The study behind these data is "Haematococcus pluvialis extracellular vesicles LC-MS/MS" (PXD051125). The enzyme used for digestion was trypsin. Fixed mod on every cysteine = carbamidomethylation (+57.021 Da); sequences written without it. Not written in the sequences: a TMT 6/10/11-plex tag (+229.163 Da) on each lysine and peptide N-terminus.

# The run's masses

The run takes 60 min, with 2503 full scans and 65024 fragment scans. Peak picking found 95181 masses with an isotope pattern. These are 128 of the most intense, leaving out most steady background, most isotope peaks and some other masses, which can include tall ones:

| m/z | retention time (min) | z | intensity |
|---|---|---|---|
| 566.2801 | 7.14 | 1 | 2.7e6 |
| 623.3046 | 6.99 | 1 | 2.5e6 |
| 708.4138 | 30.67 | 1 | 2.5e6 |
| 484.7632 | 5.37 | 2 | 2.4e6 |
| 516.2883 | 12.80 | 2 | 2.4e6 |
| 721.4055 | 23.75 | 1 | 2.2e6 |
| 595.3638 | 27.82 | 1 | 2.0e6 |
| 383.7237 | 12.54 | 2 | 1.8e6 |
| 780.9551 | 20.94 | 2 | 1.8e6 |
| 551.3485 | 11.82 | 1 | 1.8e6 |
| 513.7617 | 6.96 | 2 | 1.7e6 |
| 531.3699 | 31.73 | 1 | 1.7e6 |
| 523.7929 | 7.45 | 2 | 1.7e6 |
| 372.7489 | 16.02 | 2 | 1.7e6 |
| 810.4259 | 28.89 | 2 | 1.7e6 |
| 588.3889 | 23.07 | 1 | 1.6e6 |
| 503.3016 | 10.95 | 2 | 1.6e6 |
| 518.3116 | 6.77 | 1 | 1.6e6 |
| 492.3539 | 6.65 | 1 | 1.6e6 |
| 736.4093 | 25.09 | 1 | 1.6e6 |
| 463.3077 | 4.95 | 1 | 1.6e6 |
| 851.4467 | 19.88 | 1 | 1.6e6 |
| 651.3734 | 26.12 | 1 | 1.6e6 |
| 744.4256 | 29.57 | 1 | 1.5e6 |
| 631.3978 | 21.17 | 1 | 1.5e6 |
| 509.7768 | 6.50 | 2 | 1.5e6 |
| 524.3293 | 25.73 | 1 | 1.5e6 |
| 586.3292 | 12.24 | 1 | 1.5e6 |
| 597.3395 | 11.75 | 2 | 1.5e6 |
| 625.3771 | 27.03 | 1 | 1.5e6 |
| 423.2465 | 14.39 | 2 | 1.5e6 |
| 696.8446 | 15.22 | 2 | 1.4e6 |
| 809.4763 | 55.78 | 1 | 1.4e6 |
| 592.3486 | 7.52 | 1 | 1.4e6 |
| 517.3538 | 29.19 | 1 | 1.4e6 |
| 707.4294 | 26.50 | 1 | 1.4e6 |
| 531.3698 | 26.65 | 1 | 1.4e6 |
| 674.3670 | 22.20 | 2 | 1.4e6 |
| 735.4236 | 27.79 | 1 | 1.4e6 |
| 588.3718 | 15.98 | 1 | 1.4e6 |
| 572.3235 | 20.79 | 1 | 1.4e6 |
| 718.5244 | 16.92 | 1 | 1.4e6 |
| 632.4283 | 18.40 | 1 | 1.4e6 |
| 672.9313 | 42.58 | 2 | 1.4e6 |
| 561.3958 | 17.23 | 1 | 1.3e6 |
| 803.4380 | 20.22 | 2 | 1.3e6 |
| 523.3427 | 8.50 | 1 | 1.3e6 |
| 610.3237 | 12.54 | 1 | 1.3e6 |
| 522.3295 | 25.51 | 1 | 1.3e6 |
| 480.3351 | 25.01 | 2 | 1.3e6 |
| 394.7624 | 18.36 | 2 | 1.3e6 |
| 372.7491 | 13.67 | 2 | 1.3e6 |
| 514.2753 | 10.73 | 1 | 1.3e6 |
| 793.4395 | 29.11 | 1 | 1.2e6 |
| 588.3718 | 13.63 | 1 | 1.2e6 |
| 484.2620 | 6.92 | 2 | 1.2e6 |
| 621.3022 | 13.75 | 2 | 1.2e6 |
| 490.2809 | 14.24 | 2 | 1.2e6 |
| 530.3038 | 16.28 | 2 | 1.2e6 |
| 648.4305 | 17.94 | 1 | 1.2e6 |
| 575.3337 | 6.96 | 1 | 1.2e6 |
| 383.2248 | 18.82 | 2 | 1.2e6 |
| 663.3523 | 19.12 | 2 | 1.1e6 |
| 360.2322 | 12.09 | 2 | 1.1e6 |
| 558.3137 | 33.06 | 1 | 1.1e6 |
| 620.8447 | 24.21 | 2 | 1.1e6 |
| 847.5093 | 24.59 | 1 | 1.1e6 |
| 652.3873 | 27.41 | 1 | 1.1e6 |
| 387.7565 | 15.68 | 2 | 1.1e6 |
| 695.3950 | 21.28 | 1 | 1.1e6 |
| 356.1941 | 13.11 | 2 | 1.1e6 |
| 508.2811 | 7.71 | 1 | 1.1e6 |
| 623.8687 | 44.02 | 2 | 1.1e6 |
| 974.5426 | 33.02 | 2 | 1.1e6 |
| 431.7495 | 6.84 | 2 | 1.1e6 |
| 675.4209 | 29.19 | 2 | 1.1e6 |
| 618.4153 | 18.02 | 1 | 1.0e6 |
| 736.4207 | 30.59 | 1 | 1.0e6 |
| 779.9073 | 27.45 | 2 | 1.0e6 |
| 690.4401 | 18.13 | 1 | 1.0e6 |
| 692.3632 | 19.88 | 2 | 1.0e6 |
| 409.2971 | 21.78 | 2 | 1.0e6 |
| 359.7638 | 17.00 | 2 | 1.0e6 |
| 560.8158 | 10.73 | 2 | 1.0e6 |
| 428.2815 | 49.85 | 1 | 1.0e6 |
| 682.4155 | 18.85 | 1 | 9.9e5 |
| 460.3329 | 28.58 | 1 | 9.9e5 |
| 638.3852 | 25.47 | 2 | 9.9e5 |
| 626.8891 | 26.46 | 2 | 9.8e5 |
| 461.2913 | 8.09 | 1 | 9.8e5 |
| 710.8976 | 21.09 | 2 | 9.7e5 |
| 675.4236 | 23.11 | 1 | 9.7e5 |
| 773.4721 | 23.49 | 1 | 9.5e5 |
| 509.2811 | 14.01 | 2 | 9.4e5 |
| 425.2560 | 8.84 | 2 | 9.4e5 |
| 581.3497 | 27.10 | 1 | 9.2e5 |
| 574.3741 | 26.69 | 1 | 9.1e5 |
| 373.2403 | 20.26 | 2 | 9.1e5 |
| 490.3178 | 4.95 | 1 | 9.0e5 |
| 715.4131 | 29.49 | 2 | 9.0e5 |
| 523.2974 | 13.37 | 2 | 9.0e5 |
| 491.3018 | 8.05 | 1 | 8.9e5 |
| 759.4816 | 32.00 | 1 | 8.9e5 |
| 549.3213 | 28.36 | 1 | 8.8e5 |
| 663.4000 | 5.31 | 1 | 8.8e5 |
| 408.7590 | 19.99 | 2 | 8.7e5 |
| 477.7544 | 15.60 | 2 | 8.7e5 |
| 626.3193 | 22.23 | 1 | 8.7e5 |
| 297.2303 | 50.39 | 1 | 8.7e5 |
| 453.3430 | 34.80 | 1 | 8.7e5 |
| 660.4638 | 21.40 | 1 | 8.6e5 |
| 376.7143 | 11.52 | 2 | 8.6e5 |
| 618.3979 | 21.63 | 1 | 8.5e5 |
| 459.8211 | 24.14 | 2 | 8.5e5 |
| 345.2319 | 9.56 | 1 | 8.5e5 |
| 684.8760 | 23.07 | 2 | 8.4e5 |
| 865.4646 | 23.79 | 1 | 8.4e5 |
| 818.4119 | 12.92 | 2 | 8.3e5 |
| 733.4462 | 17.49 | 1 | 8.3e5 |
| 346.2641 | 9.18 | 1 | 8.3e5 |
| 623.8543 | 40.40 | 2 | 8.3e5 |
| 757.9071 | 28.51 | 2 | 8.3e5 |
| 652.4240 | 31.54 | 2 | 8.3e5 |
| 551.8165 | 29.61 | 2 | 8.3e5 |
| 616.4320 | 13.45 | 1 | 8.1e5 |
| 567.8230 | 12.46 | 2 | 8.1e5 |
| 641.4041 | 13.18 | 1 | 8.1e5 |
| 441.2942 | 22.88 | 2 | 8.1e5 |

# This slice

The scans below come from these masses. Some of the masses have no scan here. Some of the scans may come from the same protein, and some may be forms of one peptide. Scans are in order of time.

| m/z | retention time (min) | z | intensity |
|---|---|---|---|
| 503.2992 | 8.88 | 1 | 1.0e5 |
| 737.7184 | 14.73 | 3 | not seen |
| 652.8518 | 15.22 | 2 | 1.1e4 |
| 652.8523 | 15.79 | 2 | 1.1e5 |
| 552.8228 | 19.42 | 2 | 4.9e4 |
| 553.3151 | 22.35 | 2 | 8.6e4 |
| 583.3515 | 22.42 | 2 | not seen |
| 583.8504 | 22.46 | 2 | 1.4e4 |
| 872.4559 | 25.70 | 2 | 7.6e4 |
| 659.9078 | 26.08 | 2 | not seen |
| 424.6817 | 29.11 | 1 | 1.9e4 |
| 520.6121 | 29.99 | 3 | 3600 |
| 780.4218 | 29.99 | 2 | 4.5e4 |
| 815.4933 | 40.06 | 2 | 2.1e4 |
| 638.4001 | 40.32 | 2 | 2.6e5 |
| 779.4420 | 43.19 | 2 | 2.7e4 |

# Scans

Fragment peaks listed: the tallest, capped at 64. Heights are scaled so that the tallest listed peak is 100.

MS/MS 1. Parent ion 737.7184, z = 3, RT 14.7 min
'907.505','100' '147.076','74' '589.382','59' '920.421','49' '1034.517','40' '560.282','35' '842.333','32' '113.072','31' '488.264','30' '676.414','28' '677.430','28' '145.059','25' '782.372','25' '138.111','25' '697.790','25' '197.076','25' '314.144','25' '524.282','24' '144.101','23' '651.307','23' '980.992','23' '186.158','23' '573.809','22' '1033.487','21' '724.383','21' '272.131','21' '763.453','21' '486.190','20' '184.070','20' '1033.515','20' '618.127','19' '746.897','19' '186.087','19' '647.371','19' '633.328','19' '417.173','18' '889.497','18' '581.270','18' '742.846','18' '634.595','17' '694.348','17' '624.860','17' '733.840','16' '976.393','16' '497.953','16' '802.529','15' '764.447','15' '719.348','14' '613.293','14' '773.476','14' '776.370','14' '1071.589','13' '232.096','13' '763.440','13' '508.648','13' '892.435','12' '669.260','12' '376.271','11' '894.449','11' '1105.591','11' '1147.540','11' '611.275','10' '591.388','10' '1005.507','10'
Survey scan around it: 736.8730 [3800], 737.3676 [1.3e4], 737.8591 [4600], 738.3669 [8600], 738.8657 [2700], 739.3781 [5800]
Peaks accounted for: none made
ID: no peptide assigned

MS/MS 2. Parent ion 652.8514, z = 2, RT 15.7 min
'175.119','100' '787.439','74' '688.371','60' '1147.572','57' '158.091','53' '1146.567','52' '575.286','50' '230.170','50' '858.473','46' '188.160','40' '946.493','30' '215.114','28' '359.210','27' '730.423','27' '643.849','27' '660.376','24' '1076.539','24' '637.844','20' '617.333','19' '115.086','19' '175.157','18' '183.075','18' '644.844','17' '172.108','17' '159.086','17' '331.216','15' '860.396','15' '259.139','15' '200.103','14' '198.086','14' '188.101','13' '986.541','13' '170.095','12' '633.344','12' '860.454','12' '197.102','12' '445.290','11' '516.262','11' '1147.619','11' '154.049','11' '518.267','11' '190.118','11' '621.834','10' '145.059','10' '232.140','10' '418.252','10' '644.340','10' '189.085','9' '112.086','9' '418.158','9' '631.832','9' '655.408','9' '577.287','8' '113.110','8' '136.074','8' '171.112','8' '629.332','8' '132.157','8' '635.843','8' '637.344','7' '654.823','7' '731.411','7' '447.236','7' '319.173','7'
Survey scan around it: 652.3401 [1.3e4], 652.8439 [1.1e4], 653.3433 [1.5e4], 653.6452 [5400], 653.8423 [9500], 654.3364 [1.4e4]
Peaks accounted for: 175.119 (y1 +R), 232.140 (y2 +G), 319.173 (y3 +S), 447.236 (y4 +Q), 518.267 (y5 +A), 617.333 (y6 +V), 730.423 (y7 +I), 946.493 (y9 +SE), 359.210 (b1 +E), 575.286 (b3 +SE), 688.371 (b4 +I), 787.439 (b5 +V), 858.473 (b6 +A), 986.541 (b7 +Q), 158.091 (y1-NH3), 215.114 (y2-NH3), 331.216 (a1), 418.252 (a2), 660.376 (a4), 643.849 (precursor-H2O++), 644.340 (precursor-NH3++), 145.059 (int SG), 171.112 (int VA), 172.108 (int AQ-CO), 200.103 (int AQ), 112.086 (imm. R-NH3), 230.170 (whole tag)
ID: ESEIVAQSGR, 99%
From: chloroplast protein-transporting ATPase (HaLaN_25856, A0A699ZXY0, Haematococcus lacustris)

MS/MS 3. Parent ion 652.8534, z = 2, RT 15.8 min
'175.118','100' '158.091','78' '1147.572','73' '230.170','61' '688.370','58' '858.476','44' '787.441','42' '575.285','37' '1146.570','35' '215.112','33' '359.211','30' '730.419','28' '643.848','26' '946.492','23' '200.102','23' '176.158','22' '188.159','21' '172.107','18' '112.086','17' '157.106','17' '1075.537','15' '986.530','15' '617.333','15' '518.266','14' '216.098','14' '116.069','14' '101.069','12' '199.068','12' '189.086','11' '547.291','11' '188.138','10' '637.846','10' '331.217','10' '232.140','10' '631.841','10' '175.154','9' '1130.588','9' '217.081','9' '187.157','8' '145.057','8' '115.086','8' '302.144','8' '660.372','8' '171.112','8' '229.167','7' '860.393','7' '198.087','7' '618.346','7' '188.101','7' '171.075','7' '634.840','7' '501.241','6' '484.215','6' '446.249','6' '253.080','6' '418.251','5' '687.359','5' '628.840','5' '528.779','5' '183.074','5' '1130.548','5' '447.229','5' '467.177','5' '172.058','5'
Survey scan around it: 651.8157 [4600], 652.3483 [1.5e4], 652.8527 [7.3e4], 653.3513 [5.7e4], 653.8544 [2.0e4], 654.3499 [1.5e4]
Same precursor as scan 2 and at about the same time. Shared peaks include that scan's b7, y1, y2, y4, y5, y6, y7 and y9.
Peaks accounted for: 175.118 (y1 +R), 232.140 (y2 +G), 447.229 (y4 +QS), 518.266 (y5 +A), 617.333 (y6 +V), 730.419 (y7 +I), 946.492 (y9 +SE), 359.211 (b1 +E), 575.285 (b3 +SE), 688.370 (b4 +I), 787.441 (b5 +V), 858.476 (b6 +A), 986.530 (b7 +Q), 1130.588 (b9 +SG), 157.106 (y1-H2O), 158.091 (y1-NH3), 215.112 (y2-NH3), 302.144 (y3-NH3), 501.241 (y5-NH3), 331.217 (a1), 418.251 (a2), 547.291 (a3), 660.372 (a4), 643.848 (precursor-H2O++), 171.112 (int VA), 172.107 (int AQ-CO), 188.101 (int QS-CO), 189.086 (int SE-CO), 198.087 (int QS-H2O), 200.102 (int AQ), 216.098 (int QS), 217.081 (int SE), 101.069 (imm. Q), 112.086 (imm. R-NH3), 230.170 (whole tag)
ID: ESEIVAQSGR, 99%
From: chloroplast protein-transporting ATPase (HaLaN_25856, A0A699ZXY0, Haematococcus lacustris)

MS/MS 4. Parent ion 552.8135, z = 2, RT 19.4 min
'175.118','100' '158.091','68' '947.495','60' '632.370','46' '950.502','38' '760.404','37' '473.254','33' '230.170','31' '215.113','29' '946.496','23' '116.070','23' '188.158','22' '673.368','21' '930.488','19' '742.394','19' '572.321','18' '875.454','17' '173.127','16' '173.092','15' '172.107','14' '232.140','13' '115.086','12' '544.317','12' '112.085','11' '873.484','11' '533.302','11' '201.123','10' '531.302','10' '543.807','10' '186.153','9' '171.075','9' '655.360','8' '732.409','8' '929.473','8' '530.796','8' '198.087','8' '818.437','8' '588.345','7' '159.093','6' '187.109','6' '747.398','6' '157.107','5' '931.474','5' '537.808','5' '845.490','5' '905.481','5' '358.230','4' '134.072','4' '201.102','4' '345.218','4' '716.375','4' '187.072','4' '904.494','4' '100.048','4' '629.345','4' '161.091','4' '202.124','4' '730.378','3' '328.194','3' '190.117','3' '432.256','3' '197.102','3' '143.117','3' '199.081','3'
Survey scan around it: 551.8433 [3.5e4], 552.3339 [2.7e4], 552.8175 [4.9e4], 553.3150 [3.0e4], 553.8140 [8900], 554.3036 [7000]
Peaks accounted for: 175.118 (y1 +R), 232.140 (y2 +G), 345.218 (y3 +L), 432.256 (y4 +S), 533.302 (y5 +T), 632.370 (y6 +V), 747.398 (y7 +D), 818.437 (y8 +A), 358.230 (b2 +GA), 473.254 (b3 +D), 572.321 (b4 +V), 673.368 (b5 +T), 760.404 (b6 +S), 873.484 (b7 +L), 157.107 (y1-H2O), 158.091 (y1-NH3), 215.113 (y2-NH3), 328.194 (y3-NH3), 730.378 (y7-NH3), 655.360 (b5-H2O), 742.394 (b6-H2O), 732.409 (a6), 845.490 (a7), 543.807 (precursor-H2O++), 173.127 (int VT-CO), 187.072 (int AD), 201.123 (int VT), 112.085 (imm. R-NH3), 230.170 (whole tag), 159.093 (y1-NH3 isotope)
ID: GADVTSLGR, 99%
From: Uncharacterized protein (HaLaN_15229, A0A699ZHU6, Haematococcus lacustris)

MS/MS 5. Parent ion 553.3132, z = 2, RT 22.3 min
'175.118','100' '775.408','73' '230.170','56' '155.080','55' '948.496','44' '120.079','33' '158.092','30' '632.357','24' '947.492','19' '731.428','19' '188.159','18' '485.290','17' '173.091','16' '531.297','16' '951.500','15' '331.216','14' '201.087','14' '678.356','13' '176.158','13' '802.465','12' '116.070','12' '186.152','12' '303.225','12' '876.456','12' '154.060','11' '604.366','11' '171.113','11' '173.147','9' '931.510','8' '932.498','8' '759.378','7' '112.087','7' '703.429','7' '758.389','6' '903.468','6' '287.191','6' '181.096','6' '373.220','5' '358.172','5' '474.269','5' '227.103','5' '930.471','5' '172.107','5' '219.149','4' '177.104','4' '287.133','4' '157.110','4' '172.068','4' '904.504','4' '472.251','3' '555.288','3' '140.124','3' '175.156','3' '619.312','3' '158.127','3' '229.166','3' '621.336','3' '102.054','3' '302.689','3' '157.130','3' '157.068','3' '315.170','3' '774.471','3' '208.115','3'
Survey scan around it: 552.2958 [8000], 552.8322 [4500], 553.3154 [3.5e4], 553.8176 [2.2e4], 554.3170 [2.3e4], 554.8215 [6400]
Peaks accounted for: 175.118 (y1 +R), 474.269 (y4 +VAE), 621.336 (y5 +F), 678.356 (y6 +G), 775.408 (y7 +P), 331.216 (b1 +T), 485.290 (b3 +PG), 632.357 (b4 +F), 731.428 (b5 +V), 802.465 (b6 +A), 931.510 (b7 +E), 157.110 (y1-H2O), 158.092 (y1-NH3), 287.133 (y2-NH3), 358.172 (y3-NH3), 758.389 (y7-NH3), 303.225 (a1), 604.366 (a4), 703.429 (a5), 774.471 (a6), 155.080 (int PG), 171.113 (int VA), 173.091 (int AE-CO), 201.087 (int AE), 102.054 (imm. E), 112.087 (imm. R-NH3), 120.079 (imm. F), 230.170 (whole tag)
ID: TPGFVAER, 95%
From: Histone H4 (HaLaN_25000, A0A699ZWC3, Haematococcus lacustris)

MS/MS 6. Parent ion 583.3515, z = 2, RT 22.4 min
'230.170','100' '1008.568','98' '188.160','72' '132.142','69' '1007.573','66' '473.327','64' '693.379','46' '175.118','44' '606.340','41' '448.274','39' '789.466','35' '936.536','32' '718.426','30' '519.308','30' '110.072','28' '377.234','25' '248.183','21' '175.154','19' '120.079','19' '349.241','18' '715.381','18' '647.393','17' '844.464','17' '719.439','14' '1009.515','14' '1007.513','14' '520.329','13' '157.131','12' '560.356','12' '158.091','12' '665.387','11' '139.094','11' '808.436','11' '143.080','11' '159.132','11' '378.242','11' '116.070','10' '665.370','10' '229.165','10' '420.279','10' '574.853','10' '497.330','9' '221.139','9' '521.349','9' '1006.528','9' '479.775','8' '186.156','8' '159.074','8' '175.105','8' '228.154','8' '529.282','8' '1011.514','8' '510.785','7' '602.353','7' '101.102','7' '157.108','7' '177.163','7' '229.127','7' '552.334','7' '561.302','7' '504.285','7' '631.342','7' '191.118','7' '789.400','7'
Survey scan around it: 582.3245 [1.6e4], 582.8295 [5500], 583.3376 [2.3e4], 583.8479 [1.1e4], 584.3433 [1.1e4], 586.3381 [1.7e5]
Peaks accounted for: 473.327 (y2 +PK), 560.356 (y3 +S), 647.393 (y4 +S), 718.426 (y5 +A), 789.466 (y6 +A), 377.234 (b1 +F), 448.274 (b2 +A), 519.308 (b3 +A), 606.340 (b4 +S), 693.379 (b5 +S), 349.241 (a1), 420.279 (a2), 120.079 (imm. F), 230.170 (whole tag)
ID: FAASSPK, 55%; else anything else, 45%
From: Small ribosomal subunit protein uS4c (rps4, A0A0S2IDM2, Haematococcus lacustris), if the peptide is right

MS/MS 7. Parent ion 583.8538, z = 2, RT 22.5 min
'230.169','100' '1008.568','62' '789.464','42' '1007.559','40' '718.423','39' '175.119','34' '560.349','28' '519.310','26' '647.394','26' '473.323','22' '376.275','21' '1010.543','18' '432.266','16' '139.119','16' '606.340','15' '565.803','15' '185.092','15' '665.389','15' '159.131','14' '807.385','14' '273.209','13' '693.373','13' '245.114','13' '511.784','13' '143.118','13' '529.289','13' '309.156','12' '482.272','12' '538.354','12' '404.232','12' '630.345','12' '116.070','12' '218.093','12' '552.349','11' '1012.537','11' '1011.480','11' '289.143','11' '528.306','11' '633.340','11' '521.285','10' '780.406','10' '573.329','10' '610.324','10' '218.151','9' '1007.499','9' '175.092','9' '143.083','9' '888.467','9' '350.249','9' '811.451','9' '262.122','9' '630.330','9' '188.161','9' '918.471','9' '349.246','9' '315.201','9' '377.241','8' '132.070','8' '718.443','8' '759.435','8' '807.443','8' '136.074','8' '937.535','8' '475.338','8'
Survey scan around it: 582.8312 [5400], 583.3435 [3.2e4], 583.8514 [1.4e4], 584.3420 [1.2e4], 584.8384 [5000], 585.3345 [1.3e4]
Peaks accounted for: 376.275 (y1 +K), 473.323 (y2 +P), 560.349 (y3 +S), 647.394 (y4 +S), 718.423 (y5 +A), 789.464 (y6 +A), 377.241 (b1 +F), 519.310 (b3 +AA), 606.340 (b4 +S), 693.373 (b5 +S), 349.246 (a1), 230.169 (whole tag)
ID: FAASSPK as its M+1 isotope, 98%
From: Small ribosomal subunit protein uS4c (rps4, A0A0S2IDM2, Haematococcus lacustris)

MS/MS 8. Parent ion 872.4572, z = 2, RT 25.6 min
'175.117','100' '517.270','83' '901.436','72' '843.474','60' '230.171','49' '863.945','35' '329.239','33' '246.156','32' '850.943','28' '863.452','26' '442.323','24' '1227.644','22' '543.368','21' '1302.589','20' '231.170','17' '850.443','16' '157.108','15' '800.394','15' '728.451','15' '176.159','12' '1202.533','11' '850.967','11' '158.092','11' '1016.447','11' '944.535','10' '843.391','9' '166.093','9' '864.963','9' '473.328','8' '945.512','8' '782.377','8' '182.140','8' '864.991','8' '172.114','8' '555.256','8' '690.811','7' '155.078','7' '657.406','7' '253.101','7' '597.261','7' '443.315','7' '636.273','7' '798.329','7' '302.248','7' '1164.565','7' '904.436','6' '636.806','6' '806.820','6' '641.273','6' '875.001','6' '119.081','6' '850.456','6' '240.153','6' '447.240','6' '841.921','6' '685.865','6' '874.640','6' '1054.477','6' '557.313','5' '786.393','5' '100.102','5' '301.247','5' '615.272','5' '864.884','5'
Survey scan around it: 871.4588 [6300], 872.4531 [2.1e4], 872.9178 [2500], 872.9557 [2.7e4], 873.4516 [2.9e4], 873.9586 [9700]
Peaks accounted for: 175.117 (y1 +R), 246.156 (y2 +A), 517.270 (y5 +AAE), 800.394 (y8 +PAD), 901.436 (y9 +T), 1016.447 (y10 +D), 1302.589 (y13 +TNA), 329.239 (b1 +V), 442.323 (b2 +L), 543.368 (b3 +T), 657.406 (b4 +N), 728.451 (b5 +A), 843.474 (b6 +D), 944.535 (b7 +T), 1227.644 (b10 +PAD), 157.108 (y1-H2O), 158.092 (y1-NH3), 615.272 (y6-NH3), 782.377 (y8-H2O), 301.247 (a1), 863.452 (precursor-H2O++), 863.945 (precursor-NH3++), 230.171 (whole tag)
ID: VLTNADTPADAAEAR, 99%
From: PEP-utilising enzyme C-terminal domain-containing protein (HaLaN_08095, A0A699YR90, Haematococcus lacustris)

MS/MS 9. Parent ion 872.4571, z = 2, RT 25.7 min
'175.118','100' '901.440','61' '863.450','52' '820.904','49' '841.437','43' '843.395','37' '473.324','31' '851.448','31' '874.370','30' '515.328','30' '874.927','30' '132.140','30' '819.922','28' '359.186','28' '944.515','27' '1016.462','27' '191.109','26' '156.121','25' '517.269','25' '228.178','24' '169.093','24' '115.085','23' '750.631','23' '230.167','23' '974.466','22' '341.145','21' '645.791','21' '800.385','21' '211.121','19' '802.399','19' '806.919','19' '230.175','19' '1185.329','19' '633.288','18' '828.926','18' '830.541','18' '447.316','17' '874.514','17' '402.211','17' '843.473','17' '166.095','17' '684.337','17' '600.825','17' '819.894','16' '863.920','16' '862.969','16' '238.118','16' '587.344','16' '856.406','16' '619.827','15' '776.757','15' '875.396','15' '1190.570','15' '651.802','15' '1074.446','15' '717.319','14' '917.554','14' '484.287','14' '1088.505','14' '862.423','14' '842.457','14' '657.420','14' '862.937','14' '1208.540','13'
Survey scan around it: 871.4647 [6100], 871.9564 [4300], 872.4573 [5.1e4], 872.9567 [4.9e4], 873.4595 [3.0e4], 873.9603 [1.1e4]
The same precursor as scan 8 and at about the same time. Shared peaks include that scan's b4, b6, b7, y1, y5, y8, y9 and y10.
Peaks accounted for: 175.118 (y1 +R), 517.269 (y5), 800.385 (y8 +PAD), 901.440 (y9 +T), 1016.462 (y10 +D), 651.802 (y13++ +TNA), 657.420 (b4), 843.473 (b6 +AD), 944.515 (b7 +T), 863.450 (precursor-H2O++), 230.167 (whole tag)
ID: VLTNADTPADAAEAR, 99%
From: PEP-utilising enzyme C-terminal domain-containing protein (HaLaN_08095, A0A699YR90, Haematococcus lacustris)

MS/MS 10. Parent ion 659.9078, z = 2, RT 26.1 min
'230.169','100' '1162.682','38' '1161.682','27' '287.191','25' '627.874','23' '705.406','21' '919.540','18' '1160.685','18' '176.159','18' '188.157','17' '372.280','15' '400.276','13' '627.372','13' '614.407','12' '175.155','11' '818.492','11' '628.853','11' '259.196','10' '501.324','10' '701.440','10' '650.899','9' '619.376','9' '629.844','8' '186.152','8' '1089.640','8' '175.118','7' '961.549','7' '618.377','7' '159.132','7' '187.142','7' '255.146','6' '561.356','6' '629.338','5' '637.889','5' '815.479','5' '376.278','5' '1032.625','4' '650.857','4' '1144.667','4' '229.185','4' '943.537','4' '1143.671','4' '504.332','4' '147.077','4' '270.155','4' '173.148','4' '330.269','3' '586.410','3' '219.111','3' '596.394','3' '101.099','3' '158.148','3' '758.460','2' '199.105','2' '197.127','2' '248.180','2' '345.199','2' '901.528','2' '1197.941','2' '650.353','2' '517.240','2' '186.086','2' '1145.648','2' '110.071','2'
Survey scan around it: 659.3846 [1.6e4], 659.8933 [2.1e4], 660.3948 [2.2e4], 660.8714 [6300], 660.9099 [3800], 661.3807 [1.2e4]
Peaks accounted for: 376.278 (y1 +K), 504.332 (y2 +Q), 561.356 (y3 +G), 618.377 (y4 +G), 705.406 (y5 +S), 818.492 (y6 +L), 919.540 (y7 +T), 1032.625 (y8 +I), 287.191 (b1 +G), 400.276 (b2 +I), 501.324 (b3 +T), 614.407 (b4 +L), 701.440 (b5 +S), 758.460 (b6 +G), 815.479 (b7 +G), 943.537 (b8 +Q), 901.528 (y7-H2O), 596.394 (b4-H2O), 259.196 (a1), 372.280 (a2), 586.410 (a4), 650.899 (precursor-H2O++), 230.169 (whole tag)
ID: GITLSGGQK, 99%
From: ABC transporter, multidrug resistance associated protein (HaLaN_10099, A0A699YV28, Haematococcus lacustris)

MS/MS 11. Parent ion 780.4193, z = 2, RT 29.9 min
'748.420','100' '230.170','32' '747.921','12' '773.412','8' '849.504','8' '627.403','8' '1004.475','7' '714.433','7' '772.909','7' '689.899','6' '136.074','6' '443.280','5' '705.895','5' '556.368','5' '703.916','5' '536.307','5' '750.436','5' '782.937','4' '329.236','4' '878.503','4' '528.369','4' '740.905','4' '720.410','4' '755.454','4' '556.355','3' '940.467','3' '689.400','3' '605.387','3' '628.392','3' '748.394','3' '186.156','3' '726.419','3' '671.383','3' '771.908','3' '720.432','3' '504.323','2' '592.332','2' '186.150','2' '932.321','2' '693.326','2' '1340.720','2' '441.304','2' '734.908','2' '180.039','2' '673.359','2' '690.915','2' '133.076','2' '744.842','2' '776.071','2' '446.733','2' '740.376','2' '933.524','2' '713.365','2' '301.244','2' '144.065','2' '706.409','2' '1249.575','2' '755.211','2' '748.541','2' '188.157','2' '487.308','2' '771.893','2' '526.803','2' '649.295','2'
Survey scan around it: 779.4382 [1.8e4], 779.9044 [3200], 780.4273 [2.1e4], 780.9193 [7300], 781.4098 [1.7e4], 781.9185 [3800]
Peaks accounted for: 536.307 (y2 +CK), 1004.475 (y6), 329.236 (b1 +V), 443.280 (b2 +N), 556.368 (b3 +I), 627.403 (b4 +A), 714.433 (b5 +S), 301.244 (a1), 528.369 (a3), 748.420 (precursor-CH4SO++), 771.908 (precursor-NH3++), 136.074 (imm. Y), 230.170 (whole tag)
ID: VNIASYM[+15.9949]CK, 75%; else anything else, 25%
From: Small ribosomal subunit protein uS4c (rps4, A0A0S2IDM2, Haematococcus lacustris), if the peptide is right

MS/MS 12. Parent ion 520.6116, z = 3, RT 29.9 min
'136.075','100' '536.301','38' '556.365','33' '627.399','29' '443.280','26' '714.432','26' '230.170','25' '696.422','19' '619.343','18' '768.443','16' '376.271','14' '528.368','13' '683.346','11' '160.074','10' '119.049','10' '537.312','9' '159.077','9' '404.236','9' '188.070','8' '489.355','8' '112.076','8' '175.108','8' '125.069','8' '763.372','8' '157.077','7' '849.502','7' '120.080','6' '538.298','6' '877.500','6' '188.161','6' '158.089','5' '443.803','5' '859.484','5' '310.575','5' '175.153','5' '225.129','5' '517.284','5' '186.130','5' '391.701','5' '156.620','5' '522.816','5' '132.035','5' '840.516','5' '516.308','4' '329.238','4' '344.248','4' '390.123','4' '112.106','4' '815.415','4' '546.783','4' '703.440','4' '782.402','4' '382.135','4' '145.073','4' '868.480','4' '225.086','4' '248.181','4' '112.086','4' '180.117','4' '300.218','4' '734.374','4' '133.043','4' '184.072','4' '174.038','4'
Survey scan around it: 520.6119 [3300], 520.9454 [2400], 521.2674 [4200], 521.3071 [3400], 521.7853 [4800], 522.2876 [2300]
Peaks accounted for: 376.271 (y1 +K), 536.301 (y2 +C), 683.346 (y3 +M[+15.9949]), 329.238 (b1 +V), 443.280 (b2 +N), 556.365 (b3 +I), 627.399 (b4 +A), 714.432 (b5 +S), 877.500 (b6 +Y), 619.343 (y3-CH4SO), 782.402 (y4-CH4SO), 696.422 (b5-H2O), 859.484 (b6-H2O), 528.368 (a3), 849.502 (a6), 159.077 (int AS), 133.043 (imm. C(cam)), 136.075 (imm. Y), 230.170 (whole tag)
ID: VNIASYM[+15.9949]CK, 99%
From: Small ribosomal subunit protein uS4c (rps4, A0A0S2IDM2, Haematococcus lacustris)

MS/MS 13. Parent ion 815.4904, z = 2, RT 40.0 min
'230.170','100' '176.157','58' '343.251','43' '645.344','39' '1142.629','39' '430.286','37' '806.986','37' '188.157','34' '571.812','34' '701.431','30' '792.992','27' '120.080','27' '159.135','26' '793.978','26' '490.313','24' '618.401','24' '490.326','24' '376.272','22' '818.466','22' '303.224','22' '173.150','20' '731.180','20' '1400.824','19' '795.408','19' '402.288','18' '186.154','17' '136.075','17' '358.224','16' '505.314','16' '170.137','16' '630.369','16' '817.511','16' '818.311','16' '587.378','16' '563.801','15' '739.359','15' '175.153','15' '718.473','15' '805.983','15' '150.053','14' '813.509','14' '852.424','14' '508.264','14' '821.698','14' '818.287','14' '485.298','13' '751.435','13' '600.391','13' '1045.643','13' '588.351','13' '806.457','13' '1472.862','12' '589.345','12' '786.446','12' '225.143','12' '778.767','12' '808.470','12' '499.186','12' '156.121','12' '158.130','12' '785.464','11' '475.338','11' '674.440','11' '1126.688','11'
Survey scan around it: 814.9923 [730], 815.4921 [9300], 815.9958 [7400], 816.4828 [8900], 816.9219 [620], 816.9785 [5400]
Peaks accounted for: 376.272 (y1 +K), 505.314 (y2 +E), 618.401 (y3 +L), 430.286 (b2 +TV), 588.351 (b4 +GT), 701.431 (b5 +L), 600.391 (y3-H2O), 303.224 (a1), 402.288 (a2), 806.986 (precursor-NH3++), 230.170 (whole tag)
ID: TVGTLDPVLEK, 65%; else anything else, 35%
From: PhoU domain-containing protein (HaLaN_14431, A0A699ZFX6, Haematococcus lacustris), if the peptide is right

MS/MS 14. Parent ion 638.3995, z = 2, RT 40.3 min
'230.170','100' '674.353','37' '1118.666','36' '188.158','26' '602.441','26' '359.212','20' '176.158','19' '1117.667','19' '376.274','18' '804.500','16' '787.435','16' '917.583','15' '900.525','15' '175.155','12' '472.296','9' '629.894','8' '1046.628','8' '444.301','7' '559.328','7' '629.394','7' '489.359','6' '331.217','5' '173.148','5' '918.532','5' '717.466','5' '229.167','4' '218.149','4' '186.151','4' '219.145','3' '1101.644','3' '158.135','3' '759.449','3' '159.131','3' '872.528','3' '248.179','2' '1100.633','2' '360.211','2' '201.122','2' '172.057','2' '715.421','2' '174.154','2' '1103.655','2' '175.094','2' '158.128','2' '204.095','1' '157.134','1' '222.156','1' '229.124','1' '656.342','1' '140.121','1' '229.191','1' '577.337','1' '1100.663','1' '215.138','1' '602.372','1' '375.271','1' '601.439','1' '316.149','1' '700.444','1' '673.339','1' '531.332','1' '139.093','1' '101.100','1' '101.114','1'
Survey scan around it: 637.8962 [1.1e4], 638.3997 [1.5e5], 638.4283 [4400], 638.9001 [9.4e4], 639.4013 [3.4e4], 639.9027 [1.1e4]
Peaks accounted for: 376.274 (y1 +K), 489.359 (y2 +I), 602.441 (y3 +L), 717.466 (y4 +D), 804.500 (y5 +S), 917.583 (y6 +L), 359.212 (b1 +E), 472.296 (b2 +L), 559.328 (b3 +S), 674.353 (b4 +D), 787.435 (b5 +L), 900.525 (b6 +I), 700.444 (y4-NH3), 656.342 (b4-H2O), 331.217 (a1), 444.301 (a2), 531.332 (a3), 872.528 (a6), 629.394 (precursor-H2O++), 201.122 (int LS), 316.149 (int LSD), 230.170 (whole tag), 629.894 (precursor-H2O++ isotope)
ID: ELSDLIK, 98%
From: Histone deacetylase complex subunit SAP18 (HaLaN_26935, A0A6A0A8A3, Haematococcus lacustris)

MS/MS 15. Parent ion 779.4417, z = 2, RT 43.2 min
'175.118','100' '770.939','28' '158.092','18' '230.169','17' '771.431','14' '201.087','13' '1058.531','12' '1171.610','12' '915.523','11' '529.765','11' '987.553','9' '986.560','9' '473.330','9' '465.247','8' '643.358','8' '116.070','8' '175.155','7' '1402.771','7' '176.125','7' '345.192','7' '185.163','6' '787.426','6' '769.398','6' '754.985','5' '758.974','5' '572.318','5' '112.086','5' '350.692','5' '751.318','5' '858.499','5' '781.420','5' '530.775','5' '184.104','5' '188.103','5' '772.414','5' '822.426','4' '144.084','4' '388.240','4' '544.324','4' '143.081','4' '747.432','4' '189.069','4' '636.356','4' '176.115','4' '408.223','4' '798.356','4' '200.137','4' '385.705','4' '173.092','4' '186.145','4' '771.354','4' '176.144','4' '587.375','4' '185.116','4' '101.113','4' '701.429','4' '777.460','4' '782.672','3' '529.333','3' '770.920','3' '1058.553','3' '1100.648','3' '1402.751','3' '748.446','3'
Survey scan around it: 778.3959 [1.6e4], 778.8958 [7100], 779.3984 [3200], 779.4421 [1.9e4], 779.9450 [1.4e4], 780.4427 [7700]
Peaks accounted for: 175.118 (y1 +R), 858.499 (y8), 915.523 (y9 +G), 986.560 (y10 +A), 345.192 (b1 +D), 572.318 (b3 +NL), 643.358 (b4 +A), 1058.531 (b9), 1171.610 (b10 +L), 158.092 (y1-NH3), 769.398 (b6-H2O), 544.324 (a3), 770.939 (precursor-NH3++), 143.081 (int AA), 173.092 (int AE-CO), 201.087 (int AE), 112.086 (imm. R-NH3), 230.169 (whole tag)
ID: DNLAGSAAELVLR, 99%
From: chloroplast protein-transporting ATPase (HaLaN_25856, A0A699ZXY0, Haematococcus lacustris)

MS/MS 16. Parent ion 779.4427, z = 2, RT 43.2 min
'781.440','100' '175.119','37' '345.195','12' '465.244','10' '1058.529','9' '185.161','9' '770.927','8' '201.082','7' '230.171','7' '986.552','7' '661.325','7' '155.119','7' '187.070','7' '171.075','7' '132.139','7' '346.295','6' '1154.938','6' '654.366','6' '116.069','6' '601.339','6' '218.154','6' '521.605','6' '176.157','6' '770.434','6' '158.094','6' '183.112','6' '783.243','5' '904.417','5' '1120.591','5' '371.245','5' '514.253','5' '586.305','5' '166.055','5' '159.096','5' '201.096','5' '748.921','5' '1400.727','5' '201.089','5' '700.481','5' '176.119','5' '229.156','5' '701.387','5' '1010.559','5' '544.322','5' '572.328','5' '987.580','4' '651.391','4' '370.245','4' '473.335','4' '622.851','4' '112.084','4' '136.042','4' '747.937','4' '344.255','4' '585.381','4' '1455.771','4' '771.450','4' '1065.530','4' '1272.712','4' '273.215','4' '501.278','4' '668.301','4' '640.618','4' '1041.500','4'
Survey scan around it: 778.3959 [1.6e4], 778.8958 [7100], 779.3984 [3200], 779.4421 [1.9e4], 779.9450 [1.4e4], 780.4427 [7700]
Same precursor as scan 15 and at about the same time. Shared peaks include scan 15's b1, b3, b9, y1 and y10.
Peaks accounted for: 175.119 (y1 +R), 986.552 (y10), 345.195 (b1 +D), 572.328 (b3 +NL), 1058.529 (b9), 158.094 (y1-NH3), 370.245 (y3-NH3), 1041.500 (b9-NH3), 544.322 (a3), 770.434 (precursor-H2O++), 770.927 (precursor-NH3++), 230.171 (whole tag)
ID: DNLAGSAAELVLR, 90%
From: chloroplast protein-transporting ATPase (HaLaN_25856, A0A699ZXY0, Haematococcus lacustris)

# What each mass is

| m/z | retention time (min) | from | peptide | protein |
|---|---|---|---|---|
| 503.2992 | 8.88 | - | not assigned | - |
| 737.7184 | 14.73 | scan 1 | not assigned | - |
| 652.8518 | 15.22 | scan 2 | ESEIVAQSGR | chloroplast protein-transporting ATPase (A0A699ZXY0) |
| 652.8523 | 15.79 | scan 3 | ESEIVAQSGR | chloroplast protein-transporting ATPase (A0A699ZXY0) |
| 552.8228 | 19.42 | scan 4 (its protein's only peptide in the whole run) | GADVTSLGR | Uncharacterized protein (A0A699ZHU6) (rests on one peptide) |
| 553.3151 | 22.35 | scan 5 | TPGFVAER | Histone H4 (A0A699ZWC3) |
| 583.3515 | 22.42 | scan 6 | FAASSPK (uncertain) | rps4, if the peptide is right |
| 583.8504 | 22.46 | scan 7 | FAASSPK as its M+1 isotope | rps4 |
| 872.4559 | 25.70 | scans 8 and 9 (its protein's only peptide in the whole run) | VLTNADTPADAAEAR | PEP-utilising enzyme C-terminal domain-containing protein (A0A699YR90) (rests on one peptide) |
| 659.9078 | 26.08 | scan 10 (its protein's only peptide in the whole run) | GITLSGGQK | ABC transporter, multidrug resistance associated protein (A0A699YV28) (rests on one peptide) |
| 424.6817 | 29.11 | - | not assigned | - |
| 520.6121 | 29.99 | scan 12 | VNIASYM[+15.9949]CK | rps4 |
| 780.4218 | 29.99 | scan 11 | VNIASYM[+15.9949]CK (uncertain) | rps4, if the peptide is right |
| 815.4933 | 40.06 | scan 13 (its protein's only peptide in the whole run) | TVGTLDPVLEK (uncertain) | PhoU domain-containing protein (A0A699ZFX6), if the peptide is right (rests on one peptide) |
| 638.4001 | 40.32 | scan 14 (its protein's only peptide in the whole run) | ELSDLIK | Histone deacetylase complex subunit SAP18 (A0A6A0A8A3) (rests on one peptide) |
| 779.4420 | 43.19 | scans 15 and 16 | DNLAGSAAELVLR | chloroplast protein-transporting ATPase (A0A699ZXY0) |

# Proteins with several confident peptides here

- Scans 2, 3, 15 and 16: 2 peptides of chloroplast protein-transporting ATPase (HaLaN_25856, A0A699ZXY0, Haematococcus lacustris). These scans cover residues 188-200 and 411-420 of its 756 residues.
- Scans 7 and 12: 2 peptides of Small ribosomal subunit protein uS4c (rps4, A0A0S2IDM2, Haematococcus lacustris). These scans cover residues 144-152 and 261-267 of its 269 residues. Scans 6 and 11 may belong here too.